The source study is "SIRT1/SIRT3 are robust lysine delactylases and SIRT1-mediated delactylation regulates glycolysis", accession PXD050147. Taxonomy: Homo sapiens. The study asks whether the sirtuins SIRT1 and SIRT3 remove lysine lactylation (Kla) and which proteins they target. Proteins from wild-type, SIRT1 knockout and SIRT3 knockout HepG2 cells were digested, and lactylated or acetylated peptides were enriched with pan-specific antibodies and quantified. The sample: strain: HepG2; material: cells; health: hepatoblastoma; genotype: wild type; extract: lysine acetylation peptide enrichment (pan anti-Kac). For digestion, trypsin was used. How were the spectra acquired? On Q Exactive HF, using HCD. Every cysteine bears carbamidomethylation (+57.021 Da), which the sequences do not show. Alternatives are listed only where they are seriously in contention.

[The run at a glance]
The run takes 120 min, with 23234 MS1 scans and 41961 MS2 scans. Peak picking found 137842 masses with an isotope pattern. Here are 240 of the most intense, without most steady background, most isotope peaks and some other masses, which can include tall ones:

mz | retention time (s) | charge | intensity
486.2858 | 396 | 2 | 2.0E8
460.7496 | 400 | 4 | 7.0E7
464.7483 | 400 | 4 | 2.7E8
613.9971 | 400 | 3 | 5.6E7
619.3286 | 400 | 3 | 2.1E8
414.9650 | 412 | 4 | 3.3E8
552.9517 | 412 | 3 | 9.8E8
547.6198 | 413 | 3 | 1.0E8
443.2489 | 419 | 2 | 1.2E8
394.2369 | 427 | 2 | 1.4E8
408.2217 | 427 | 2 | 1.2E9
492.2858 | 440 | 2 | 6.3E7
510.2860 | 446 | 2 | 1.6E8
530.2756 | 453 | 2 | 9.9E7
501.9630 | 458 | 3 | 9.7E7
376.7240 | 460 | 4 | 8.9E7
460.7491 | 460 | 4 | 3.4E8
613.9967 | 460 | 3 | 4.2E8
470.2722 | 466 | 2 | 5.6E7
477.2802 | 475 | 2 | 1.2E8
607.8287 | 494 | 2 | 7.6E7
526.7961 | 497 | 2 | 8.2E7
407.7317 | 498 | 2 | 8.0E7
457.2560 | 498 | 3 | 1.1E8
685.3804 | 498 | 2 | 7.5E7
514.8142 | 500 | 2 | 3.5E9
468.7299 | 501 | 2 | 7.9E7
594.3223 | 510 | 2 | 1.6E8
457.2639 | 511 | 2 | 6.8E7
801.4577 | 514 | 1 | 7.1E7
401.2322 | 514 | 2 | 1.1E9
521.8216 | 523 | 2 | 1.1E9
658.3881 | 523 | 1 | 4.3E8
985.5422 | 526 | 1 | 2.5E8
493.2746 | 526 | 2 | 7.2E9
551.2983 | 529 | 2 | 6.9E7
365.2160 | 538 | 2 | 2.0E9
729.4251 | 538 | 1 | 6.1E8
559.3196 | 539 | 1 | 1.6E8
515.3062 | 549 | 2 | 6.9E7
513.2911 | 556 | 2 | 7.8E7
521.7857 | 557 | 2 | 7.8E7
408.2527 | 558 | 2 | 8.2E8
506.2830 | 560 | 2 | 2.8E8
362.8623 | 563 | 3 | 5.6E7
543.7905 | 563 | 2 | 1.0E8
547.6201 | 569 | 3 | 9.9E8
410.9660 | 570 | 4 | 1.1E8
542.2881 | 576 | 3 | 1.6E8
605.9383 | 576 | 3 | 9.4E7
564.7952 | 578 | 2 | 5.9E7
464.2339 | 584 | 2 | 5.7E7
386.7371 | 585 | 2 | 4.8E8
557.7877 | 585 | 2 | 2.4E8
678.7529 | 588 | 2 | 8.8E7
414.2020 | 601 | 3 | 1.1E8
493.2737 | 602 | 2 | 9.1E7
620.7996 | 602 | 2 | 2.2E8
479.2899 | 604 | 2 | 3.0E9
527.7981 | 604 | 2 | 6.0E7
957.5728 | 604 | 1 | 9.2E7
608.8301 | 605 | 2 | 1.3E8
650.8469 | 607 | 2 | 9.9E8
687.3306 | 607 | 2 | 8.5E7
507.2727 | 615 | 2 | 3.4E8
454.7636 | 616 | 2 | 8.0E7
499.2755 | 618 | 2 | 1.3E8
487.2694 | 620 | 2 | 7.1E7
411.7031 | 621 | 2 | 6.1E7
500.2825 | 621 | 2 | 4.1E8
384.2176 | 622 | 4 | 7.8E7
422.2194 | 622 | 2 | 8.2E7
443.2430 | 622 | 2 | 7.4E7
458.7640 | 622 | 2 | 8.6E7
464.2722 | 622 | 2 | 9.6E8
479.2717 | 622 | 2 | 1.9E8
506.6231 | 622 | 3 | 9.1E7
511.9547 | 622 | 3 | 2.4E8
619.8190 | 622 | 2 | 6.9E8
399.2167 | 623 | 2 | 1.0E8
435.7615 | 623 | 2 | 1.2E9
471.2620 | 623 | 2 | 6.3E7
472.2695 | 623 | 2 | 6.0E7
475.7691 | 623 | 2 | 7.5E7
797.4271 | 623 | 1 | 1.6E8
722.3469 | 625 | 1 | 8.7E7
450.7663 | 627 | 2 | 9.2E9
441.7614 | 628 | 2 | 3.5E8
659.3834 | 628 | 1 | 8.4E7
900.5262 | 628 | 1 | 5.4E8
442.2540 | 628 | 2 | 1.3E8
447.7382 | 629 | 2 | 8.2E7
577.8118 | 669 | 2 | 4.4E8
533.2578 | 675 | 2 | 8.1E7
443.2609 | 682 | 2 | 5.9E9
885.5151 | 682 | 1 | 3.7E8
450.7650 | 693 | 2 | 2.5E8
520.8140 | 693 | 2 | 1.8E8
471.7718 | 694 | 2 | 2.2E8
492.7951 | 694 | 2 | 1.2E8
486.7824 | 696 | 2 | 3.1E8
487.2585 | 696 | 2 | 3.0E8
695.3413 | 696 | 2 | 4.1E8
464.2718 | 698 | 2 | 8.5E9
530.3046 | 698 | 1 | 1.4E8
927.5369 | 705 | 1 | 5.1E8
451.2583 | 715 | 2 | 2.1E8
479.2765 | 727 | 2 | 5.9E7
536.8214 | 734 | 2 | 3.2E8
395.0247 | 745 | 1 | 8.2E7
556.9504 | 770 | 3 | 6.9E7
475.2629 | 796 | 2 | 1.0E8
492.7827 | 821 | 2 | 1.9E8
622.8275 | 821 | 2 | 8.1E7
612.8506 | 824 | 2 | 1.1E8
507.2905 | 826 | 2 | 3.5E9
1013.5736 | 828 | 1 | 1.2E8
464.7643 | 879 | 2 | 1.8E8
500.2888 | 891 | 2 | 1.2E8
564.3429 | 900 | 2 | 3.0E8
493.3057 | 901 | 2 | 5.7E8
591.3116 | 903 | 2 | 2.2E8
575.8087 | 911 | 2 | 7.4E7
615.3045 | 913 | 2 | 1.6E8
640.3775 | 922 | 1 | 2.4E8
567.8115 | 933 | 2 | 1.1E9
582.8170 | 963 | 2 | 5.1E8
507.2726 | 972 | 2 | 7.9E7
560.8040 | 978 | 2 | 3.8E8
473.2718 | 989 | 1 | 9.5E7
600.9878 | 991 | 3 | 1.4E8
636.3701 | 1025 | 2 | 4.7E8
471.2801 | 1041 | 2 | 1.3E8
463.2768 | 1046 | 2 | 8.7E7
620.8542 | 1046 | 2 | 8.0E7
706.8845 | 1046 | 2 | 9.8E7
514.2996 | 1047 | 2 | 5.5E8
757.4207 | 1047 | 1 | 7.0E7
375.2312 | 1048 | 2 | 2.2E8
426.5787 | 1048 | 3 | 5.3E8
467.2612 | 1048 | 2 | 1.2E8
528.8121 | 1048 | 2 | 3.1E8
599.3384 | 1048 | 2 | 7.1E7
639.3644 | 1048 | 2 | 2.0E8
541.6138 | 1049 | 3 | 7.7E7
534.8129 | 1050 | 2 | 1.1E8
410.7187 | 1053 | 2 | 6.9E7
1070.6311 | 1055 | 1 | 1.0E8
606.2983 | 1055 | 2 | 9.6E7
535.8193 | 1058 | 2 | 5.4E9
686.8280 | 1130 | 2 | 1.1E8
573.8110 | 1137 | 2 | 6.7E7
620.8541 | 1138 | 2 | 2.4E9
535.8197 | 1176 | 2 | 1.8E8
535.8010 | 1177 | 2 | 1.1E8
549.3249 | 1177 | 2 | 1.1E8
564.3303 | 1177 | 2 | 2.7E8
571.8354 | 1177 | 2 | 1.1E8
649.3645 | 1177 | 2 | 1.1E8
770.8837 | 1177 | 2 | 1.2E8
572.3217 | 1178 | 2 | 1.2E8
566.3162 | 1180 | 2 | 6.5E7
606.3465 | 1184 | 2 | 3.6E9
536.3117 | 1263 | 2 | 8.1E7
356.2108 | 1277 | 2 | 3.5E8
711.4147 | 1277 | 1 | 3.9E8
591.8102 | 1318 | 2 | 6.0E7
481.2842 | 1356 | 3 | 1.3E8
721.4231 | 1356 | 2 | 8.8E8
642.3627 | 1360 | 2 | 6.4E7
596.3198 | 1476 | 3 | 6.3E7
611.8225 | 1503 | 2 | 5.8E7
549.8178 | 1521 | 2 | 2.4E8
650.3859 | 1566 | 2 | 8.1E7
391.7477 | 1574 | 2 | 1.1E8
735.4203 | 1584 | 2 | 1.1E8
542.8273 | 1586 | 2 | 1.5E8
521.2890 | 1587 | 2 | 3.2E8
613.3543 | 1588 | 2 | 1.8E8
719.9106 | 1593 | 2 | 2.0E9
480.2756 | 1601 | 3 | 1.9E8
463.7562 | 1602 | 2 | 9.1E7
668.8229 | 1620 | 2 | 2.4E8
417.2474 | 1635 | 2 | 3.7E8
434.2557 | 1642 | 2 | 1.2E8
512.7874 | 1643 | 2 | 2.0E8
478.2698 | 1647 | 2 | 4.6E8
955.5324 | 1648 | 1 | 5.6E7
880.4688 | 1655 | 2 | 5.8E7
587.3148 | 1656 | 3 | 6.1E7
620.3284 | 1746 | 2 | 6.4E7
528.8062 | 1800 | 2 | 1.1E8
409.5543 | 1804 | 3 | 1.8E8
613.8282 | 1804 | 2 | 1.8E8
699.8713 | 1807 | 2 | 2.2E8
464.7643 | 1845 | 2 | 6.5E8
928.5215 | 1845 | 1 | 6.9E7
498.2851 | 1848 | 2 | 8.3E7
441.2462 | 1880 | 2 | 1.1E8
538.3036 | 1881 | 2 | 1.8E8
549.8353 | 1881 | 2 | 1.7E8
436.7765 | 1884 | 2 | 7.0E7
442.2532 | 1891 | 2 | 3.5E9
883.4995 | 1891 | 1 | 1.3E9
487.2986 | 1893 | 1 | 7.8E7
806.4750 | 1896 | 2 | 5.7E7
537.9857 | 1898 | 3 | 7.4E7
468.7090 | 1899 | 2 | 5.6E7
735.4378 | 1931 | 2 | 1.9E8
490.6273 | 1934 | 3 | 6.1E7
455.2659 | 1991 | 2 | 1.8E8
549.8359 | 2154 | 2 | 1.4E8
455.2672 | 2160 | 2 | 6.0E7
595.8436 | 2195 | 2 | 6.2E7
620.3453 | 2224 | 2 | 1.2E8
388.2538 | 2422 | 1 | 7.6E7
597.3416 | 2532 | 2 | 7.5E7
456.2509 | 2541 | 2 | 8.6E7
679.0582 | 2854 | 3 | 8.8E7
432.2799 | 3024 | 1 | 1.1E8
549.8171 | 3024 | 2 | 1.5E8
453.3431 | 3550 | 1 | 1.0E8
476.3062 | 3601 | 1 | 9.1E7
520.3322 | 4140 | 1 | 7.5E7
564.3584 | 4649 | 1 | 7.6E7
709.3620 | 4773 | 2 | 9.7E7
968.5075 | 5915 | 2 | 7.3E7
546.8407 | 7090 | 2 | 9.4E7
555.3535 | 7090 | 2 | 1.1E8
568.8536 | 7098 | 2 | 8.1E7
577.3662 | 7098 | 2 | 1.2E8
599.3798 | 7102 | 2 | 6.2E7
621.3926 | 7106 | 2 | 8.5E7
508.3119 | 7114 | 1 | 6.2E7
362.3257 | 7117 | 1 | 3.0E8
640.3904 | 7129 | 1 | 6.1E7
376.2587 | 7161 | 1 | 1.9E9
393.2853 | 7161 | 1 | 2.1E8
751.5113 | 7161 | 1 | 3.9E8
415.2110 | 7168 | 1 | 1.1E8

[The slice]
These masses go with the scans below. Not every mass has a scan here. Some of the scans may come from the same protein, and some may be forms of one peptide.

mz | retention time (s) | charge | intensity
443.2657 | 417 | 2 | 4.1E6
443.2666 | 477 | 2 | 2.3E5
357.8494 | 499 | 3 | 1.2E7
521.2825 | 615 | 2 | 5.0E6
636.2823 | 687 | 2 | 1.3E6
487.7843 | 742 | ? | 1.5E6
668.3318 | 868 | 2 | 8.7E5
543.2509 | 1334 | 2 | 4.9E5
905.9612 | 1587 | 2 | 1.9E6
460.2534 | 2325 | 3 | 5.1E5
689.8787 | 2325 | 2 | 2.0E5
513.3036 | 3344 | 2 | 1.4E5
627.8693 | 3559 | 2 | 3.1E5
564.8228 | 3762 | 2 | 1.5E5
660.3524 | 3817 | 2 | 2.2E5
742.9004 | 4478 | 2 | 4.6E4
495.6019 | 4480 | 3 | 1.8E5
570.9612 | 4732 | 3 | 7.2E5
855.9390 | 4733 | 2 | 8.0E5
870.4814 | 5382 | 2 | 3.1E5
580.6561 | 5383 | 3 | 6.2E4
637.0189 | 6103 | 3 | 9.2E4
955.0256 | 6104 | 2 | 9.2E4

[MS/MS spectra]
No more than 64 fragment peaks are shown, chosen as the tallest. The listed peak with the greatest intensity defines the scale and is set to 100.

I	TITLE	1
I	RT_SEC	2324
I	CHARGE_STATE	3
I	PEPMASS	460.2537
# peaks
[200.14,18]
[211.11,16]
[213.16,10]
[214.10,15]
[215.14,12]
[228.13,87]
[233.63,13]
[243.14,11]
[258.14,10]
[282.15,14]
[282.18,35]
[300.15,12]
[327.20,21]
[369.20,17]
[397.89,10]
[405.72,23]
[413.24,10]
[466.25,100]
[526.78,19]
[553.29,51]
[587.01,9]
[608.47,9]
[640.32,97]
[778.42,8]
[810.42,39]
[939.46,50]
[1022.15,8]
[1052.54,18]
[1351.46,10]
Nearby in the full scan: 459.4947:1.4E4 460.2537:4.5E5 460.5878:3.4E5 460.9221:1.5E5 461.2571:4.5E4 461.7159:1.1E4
ID: LNVLEK(+42.01)SSPGHR, near certain, 99%
From: Elongation factor 1-delta (EEF1D, P29692)
Ion assignments: a2 200.14 | b2-NH3 211.11 | int VL 213.16 | int LE-CO 215.14 | b2 228.13 | y4^2+ 233.63 | int LE 243.14 | int K(+42.01)S 258.14 | int EK(+42.01)-H2O 282.15 | int EK(+42.01) 300.15 | b3 327.20 | y3 369.20 | y7^2+ 405.72 | int LEK(+42.01) 413.24 | y4 466.25 | y9^2+ 526.78 | y5 553.29 | y6 640.32 | y7 810.42 | y8 939.46 | y9 1052.54

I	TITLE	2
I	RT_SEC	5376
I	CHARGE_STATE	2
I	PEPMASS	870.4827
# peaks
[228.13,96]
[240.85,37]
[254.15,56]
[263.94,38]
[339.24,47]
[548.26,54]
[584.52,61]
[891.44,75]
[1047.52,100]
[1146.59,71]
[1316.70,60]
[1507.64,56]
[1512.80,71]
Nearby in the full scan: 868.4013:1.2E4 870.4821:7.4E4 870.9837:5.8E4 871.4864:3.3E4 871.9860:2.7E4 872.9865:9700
ID: GK(+42.01)PVGLVGVTELSDAQK, very likely, 90%
From: SURP and G-patch domain-containing protein 1 (SUGP1, Q8IWZ8)
Ion assignments: b2 228.13 | int PVG 254.15 | y5 548.26 | y8 891.44 | y10 1047.52 | y11 1146.59 | y13 1316.70 | y15 1512.80

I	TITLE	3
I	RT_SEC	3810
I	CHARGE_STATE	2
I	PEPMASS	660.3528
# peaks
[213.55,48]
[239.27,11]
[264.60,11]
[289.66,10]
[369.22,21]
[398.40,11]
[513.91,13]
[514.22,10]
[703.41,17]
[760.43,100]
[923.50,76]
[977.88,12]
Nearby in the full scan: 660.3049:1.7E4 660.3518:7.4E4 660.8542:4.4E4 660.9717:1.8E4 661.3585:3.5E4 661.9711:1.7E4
ID: (-17.03)-QSVVYGGK(+42.01)STIR, very likely, 90%
From: U4/U6 small nuclear ribonucleoprotein Prp31 (PRPF31, Q8WWY3)
Ion assignments: y6 703.41 | y7 760.43 | y8 923.50

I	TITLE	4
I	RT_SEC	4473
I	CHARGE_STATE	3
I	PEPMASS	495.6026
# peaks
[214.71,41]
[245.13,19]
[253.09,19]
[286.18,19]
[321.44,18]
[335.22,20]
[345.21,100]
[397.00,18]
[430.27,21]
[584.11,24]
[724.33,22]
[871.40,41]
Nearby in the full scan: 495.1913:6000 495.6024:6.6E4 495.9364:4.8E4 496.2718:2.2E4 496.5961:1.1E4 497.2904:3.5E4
ID: K(+42.01)DHPFGFVAVPTK, very likely, 90%
From: SUMO-conjugating enzyme UBC9 (UBE2I, P63279)
Ion assignments: int PF 245.13 | y3 345.21 | b6 724.33 | b7 871.40

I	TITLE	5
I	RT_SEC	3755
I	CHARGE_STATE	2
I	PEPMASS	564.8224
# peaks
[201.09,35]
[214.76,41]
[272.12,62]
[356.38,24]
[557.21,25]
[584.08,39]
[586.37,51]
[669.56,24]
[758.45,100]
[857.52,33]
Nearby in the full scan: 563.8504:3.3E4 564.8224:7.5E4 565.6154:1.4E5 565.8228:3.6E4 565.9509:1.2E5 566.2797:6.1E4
ID: (+42.01)-SAAVTAGK(+42.01)LAR, very likely, 90%
From: Serine/threonine-protein kinase PLK1 (PLK1, P53350)
Ion assignments: b2 201.09 | b3 272.12 | y5 586.37 | y7 758.45 | y8 857.52

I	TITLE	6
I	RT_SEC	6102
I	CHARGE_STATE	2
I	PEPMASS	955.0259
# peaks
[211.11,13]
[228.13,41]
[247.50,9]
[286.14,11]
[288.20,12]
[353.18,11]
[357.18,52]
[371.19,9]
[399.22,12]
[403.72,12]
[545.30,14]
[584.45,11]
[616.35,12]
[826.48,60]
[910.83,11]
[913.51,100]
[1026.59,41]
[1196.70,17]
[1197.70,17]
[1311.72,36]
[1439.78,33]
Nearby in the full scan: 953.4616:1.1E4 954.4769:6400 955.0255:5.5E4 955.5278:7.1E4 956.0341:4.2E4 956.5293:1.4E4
ID: VQELQDK(+42.01)LSPLAQELR, near certain, 99%
From: Apolipoprotein A-I (APOA1, P15497, Bos taurus), a common contaminant
Ion assignments: b2-NH3 211.11 | b2 228.13 | int DK(+42.01) 286.14 | y2 288.20 | b3 357.18 | int DK(+42.01)L 399.22 | y4 545.30 | y5 616.35 | y7 826.48 | y8 913.51 | y9 1026.59 | y10 1196.70 | y10 M+1 1197.70 | y11 1311.72 | y12 1439.78

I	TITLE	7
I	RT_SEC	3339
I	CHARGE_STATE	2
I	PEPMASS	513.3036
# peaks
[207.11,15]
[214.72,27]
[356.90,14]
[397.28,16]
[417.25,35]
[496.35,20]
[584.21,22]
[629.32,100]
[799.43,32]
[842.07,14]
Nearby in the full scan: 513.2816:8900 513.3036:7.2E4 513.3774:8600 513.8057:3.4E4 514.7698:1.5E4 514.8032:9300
ID: LLK(+42.01)PDIER, likely, 80%
From: Transcription elongation factor, mitochondrial (TEFM, Q96QE5), if the peptide is right
Ion assignments: b3 397.28 | y3 417.25 | y5 629.32 | y6 799.43

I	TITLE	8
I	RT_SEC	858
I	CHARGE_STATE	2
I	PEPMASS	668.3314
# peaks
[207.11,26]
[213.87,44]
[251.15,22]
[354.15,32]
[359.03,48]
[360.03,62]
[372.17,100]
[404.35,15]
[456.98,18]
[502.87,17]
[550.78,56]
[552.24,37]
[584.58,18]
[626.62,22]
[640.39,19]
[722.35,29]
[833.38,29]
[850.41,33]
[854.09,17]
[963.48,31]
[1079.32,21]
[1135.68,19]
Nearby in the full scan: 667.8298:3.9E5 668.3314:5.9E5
ID: AYHLQK(+42.01)STCGK via the M+1 peak, near certain, 99%
From: Large ribosomal subunit protein eL37 (RPL37, P61927)
Ion assignments: a2 207.11 | int HL 251.15 | b3-H2O 354.15 | b3 372.17 | y9^2+ 550.78 | y5 552.24 | y6 722.35 | y7-NH3 833.38 | y7 850.41

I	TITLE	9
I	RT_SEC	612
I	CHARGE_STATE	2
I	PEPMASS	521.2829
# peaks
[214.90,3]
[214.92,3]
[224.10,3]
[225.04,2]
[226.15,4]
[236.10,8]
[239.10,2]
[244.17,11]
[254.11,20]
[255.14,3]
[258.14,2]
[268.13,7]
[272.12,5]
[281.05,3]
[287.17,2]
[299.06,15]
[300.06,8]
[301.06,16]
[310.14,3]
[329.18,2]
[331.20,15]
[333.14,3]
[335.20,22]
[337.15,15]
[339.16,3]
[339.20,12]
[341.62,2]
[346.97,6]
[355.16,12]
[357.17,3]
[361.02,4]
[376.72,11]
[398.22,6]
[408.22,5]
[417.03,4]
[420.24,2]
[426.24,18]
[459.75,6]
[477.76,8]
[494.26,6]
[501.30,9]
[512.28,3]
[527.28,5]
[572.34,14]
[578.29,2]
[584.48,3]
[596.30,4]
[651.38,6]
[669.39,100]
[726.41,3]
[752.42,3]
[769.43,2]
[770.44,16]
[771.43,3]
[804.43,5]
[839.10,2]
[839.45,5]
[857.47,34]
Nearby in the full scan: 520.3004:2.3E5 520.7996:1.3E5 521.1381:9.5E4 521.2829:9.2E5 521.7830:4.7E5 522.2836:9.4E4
ID: SPSTPAK(+42.01)SPK, near certain, 99%
From: Myb-binding protein 1A (MYBBP1A, Q9BQG0)
Ion assignments: y2-H2O 226.15 | y2 244.17 | b3-H2O 254.11 | int K(+42.01)S 258.14 | b3 272.12 | int AK(+42.01)S 329.18 | y3 331.20 | y6^2+ 335.20 | int PAK(+42.01) 339.20 | b4-H2O 355.16 | int STPA 357.17 | y7-H2O^2+ 376.72 | y8-H2O^2+ 420.24 | int PAK(+42.01)S 426.24 | y9^2+ 477.76 | y4 501.30 | p-H2O^2+ 512.28 | y5 572.34 | y6-H2O 651.38 | y6 669.39 | y7 770.44 | y8-H2O 839.45 | y8 857.47

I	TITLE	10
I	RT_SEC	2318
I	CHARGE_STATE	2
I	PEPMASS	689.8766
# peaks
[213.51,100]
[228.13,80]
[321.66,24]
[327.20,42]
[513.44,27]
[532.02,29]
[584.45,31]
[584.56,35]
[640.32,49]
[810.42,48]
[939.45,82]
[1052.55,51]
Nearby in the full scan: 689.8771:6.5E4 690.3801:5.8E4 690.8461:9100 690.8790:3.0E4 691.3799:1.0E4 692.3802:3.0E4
The same neutral mass as scan 1, at another charge and at about the same time. The peaks in common include scan 1's b2, b3, y6, y7, y8 and y9.
ID: LNVLEK(+42.01)SSPGHR, very likely, 90%
From: Elongation factor 1-delta (EEF1D, P29692)
Ion assignments: b2 228.13 | b3 327.20 | y6 640.32 | y7 810.42 | y8 939.45 | y9 1052.55

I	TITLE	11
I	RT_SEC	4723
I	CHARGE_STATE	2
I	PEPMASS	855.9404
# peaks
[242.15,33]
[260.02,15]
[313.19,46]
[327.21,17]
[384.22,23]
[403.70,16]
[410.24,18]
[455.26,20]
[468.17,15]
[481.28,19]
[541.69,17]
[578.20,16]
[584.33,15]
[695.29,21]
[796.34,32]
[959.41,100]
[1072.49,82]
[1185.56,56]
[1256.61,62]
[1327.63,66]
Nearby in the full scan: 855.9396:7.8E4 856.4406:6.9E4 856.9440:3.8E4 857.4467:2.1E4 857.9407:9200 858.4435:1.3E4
ID: AAAK(+42.01)AALIYTCTVCR, near certain, 98%
From: Zinc finger protein 706 (ZNF706, Q9Y5V0)
Ion assignments: int AK(+42.01) 242.15 | int AAK(+42.01) 313.19 | b4 384.22 | b5 455.26 | y5 695.29 | y6 796.34 | y7 959.41 | y8 1072.49 | y9 1185.56 | y10 1256.61 | y11 1327.63

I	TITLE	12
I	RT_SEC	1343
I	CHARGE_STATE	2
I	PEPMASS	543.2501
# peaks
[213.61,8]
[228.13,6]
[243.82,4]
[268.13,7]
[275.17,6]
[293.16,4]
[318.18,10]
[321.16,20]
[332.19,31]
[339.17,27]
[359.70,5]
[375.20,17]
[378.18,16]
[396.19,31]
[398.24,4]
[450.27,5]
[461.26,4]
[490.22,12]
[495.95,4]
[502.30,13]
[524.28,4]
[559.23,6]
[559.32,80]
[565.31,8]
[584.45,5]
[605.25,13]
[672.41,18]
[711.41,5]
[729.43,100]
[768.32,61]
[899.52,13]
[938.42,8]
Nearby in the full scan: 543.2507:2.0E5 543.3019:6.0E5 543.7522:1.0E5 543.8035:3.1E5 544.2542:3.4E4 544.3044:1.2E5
ID: FK(+42.01)YDDAER, near certain, 99%
From: Elongation factor 1-delta (EEF1D, P29692)
Ion assignments: b2 318.18 | y3 375.20 | y4 490.22 | y5 605.25 | y6 768.32 | y7 938.42

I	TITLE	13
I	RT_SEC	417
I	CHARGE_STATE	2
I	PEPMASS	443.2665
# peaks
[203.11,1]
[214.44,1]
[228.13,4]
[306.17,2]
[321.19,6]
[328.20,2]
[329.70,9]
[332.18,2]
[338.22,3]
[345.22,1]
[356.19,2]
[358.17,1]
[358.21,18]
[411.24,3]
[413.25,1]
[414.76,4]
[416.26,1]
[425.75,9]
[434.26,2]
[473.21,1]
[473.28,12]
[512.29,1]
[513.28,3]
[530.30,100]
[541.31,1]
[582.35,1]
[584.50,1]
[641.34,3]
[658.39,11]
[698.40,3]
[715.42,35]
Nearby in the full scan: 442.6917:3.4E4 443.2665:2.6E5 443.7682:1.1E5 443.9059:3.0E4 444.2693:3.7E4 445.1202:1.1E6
ID: GLGKGGAK(+42.01)R, near certain, 99%
From: Histone H4 (H4C1, P62805)
Ion assignments: b3 228.13 | y6-NH3^2+ 321.19 | y2-NH3 328.20 | y6^2+ 329.70 | b4-H2O 338.22 | y2 345.22 | int GGAK(+42.01) 356.19 | y7^2+ 358.21 | b5 413.25 | y8^2+ 414.76 | y3 416.26 | p-H2O^2+ 434.26 | y4 473.28 | y5-NH3 513.28 | y5 530.30 | b7 541.31 | y7-NH3 698.40 | y7 715.42

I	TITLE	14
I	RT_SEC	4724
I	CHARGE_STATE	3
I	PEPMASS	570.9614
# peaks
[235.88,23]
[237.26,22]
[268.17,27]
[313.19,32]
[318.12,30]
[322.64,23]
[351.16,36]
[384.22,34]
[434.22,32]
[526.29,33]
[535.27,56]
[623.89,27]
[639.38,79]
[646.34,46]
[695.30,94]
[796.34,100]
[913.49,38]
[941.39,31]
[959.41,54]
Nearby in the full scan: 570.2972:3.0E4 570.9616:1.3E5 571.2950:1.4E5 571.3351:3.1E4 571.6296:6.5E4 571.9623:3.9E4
Same neutral mass as scan 11, in a different charge state and at about the same time. The peaks in common include that scan's b4, y5, y6 and y7.
ID: AAAK(+42.01)AALIYTCTVCR, very likely, 95%
From: Zinc finger protein 706 (ZNF706, Q9Y5V0)
Ion assignments: int AAK(+42.01) 313.19 | y2-NH3 318.12 | b4 384.22 | y3 434.22 | b6 526.29 | y4 535.27 | b7 639.38 | y5 695.30 | y6 796.34 | y7-H2O 941.39 | y7 959.41

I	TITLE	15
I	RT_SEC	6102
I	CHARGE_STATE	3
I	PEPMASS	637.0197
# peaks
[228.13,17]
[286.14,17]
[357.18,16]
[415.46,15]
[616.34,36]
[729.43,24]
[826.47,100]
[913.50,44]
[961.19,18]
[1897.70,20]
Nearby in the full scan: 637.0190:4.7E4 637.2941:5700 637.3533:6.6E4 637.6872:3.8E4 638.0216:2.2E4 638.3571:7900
The same neutral mass as scan 6, at another charge and at about the same time. The peaks in common include scan 6's b2, b3, y5, y7 and y8.
ID: VQELQDK(+42.01)LSPLAQELR, very likely, 90%
From: Apolipoprotein A-I (APOA1, P15497, Bos taurus), a common contaminant
Ion assignments: b2 228.13 | int DK(+42.01) 286.14 | b3 357.18 | y5 616.34 | y6 729.43 | y7 826.47 | y8 913.50

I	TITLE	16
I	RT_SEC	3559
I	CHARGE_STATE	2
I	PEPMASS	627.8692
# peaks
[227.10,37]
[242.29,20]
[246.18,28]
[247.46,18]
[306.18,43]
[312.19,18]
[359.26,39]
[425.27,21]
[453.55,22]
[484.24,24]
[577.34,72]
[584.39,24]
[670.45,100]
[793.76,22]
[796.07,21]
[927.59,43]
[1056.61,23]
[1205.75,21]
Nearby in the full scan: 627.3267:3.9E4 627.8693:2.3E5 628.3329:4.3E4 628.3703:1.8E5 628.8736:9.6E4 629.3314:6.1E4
ID: TPESK(+42.01)PTILVK, near certain, 99%
From: RRP15-like protein (RRP15, Q9Y3B9)
Ion assignments: int PE 227.10 | y2 246.18 | y3 359.26 | int PTIL 425.27 | int PESK(+42.01) 484.24 | y10^2+ 577.34 | y6 670.45 | y8 927.59

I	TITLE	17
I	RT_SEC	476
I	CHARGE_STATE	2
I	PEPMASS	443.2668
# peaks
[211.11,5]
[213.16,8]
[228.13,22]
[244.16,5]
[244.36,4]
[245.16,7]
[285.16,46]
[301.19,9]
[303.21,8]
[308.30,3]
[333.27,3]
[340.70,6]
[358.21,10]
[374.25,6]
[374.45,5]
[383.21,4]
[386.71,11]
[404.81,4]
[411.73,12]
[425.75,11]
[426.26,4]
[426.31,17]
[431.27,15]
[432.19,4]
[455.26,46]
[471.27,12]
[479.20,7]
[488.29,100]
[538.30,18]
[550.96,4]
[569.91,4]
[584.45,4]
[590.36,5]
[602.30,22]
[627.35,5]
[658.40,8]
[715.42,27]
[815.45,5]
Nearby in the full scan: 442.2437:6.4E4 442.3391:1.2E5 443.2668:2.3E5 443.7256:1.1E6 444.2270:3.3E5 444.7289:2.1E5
The same precursor as scan 13. A modification may sit on another residue here, which would move the fragments between the two sites. The peaks in common include scan 13's b3, y7 and y7^2+.
ID: GLGK(+42.01)GGAKR, near certain, 99%
From: Histone H4 (H4C1, P62805)
Ion assignments: b3 228.13 | int GK(+42.01)G 285.16 | y2 303.21 | y7^2+ 358.21 | y3 374.25 | y4 431.27 | b5 455.26 | y5-NH3 471.27 | y5 488.29 | y6 658.40 | y7 715.42

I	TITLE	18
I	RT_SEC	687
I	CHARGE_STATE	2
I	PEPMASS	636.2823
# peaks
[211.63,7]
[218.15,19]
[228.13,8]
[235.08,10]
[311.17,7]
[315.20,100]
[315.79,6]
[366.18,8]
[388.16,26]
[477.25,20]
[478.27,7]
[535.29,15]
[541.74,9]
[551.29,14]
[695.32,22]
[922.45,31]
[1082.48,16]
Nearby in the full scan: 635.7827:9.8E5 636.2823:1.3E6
ID: STCGK(+42.01)CGYPAK via the M+1 peak, near certain, 99%
From: Large ribosomal subunit protein eL37 (RPL37, P61927)
Ion assignments: y2 218.15 | int GK(+42.01) 228.13 | y3 315.20 | int CGK(+42.01) 388.16 | y4 478.27 | y5 535.29 | y9^2+ 541.74 | y6 695.32 | y8 922.45 | y9 1082.48

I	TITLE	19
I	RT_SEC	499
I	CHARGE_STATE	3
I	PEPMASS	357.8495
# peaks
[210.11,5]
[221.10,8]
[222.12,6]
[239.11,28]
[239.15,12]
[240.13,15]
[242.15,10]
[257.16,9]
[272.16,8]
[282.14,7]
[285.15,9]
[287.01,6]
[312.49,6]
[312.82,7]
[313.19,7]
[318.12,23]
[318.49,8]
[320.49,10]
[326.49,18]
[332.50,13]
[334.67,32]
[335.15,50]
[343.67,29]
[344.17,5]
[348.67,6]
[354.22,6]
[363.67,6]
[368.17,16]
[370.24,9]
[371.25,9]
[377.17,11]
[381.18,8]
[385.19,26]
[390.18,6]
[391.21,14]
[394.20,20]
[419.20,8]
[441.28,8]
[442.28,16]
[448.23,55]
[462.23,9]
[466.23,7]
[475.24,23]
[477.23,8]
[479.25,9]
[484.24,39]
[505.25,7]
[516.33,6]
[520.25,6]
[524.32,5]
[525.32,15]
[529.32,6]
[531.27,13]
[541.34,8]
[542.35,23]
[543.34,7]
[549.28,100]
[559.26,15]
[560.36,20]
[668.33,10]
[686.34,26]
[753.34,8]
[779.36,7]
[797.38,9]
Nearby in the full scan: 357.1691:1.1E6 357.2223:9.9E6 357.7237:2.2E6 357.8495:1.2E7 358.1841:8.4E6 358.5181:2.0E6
ID: NK(+42.01)THTLCR, near certain, 99%
From: Large ribosomal subunit protein eL37 (RPL37, P61927)
Ion assignments: int TH-H2O 221.10 | int TH 239.11 | a2 257.16 | int K(+42.01)T 272.16 | b2 285.15 | y2-NH3 318.12 | y5-H2O^2+ 334.67 | y2 335.15 | y5^2+ 343.67 | y6-H2O^2+ 385.19 | y6^2+ 394.20 | y3 448.23 | y7^2+ 479.25 | b4-H2O 505.25 | y4-H2O 531.27 | y4 549.28 | y5-H2O 668.33 | y5 686.34

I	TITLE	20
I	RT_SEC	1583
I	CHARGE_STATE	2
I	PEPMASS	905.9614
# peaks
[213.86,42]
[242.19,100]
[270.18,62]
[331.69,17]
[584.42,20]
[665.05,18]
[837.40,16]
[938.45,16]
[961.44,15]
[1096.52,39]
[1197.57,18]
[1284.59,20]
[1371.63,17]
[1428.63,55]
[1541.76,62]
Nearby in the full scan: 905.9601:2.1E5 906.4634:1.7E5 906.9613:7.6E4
ID: K(+42.01)VLGSSTSATNSTSVSSR, very likely, 90%
From: PCNA-associated factor (PCLAF, Q15004)
Ion assignments: a2 242.19 | b2 270.18 | y8 837.40 | y9 938.45 | y11 1096.52 | y12 1197.57 | y13 1284.59 | y14 1371.63 | y15 1428.63 | y16 1541.76

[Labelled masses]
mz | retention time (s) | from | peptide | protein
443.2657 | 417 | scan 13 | GLGKGGAK(+42.01)R | H4C1
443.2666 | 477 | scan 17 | GLGK(+42.01)GGAKR | H4C1
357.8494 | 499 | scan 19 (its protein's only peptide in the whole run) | NK(+42.01)THTLCR | RPL37 (rests on one peptide)
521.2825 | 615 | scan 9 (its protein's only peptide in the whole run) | SPSTPAK(+42.01)SPK | MYBBP1A (rests on one peptide)
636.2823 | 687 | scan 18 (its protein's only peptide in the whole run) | STCGK(+42.01)CGYPAK via the M+1 peak | RPL37 (rests on one peptide)
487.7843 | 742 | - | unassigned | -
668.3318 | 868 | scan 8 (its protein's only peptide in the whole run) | AYHLQK(+42.01)STCGK via the M+1 peak | RPL37 (rests on one peptide)
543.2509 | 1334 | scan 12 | FK(+42.01)YDDAER | EEF1D
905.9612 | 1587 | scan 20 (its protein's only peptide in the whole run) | K(+42.01)VLGSSTSATNSTSVSSR | PCLAF (rests on one peptide)
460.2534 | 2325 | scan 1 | LNVLEK(+42.01)SSPGHR | EEF1D
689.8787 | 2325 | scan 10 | LNVLEK(+42.01)SSPGHR | EEF1D
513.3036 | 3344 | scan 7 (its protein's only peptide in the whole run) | LLK(+42.01)PDIER (uncertain) | TEFM, if the peptide is right (rests on one peptide)
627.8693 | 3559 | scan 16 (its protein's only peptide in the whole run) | TPESK(+42.01)PTILVK | RRP15 (rests on one peptide)
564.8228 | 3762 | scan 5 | (+42.01)-SAAVTAGK(+42.01)LAR | PLK1
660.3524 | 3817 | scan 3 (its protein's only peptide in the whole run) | (-17.03)-QSVVYGGK(+42.01)STIR | PRPF31 (rests on one peptide)
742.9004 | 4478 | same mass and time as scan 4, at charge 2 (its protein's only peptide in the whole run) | K(+42.01)DHPFGFVAVPTK | UBE2I (rests on one peptide)
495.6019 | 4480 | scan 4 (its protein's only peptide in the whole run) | K(+42.01)DHPFGFVAVPTK | UBE2I (rests on one peptide)
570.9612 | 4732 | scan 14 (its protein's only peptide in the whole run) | AAAK(+42.01)AALIYTCTVCR | ZNF706 (rests on one peptide)
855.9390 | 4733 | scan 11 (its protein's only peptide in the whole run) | AAAK(+42.01)AALIYTCTVCR | ZNF706 (rests on one peptide)
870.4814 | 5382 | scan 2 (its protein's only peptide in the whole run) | GK(+42.01)PVGLVGVTELSDAQK | SUGP1 (rests on one peptide)
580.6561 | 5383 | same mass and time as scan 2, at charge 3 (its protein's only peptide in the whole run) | GK(+42.01)PVGLVGVTELSDAQK | SUGP1 (rests on one peptide)
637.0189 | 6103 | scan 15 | VQELQDK(+42.01)LSPLAQELR | APOA1 of Bos taurus, a contaminant
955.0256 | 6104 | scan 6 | VQELQDK(+42.01)LSPLAQELR | APOA1 of Bos taurus, a contaminant

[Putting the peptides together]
- Scans 1, 10 and 12: 2 peptides of Elongation factor 1-delta (EEF1D, P29692). These scans cover residues 16-23 and 112-123 of its 281 residues.
- Scans 8, 18 and 19: 3 peptides of Large ribosomal subunit protein eL37 (RPL37, P61927). These scans cover residues 13-20 and 26-42 of its 97 residues.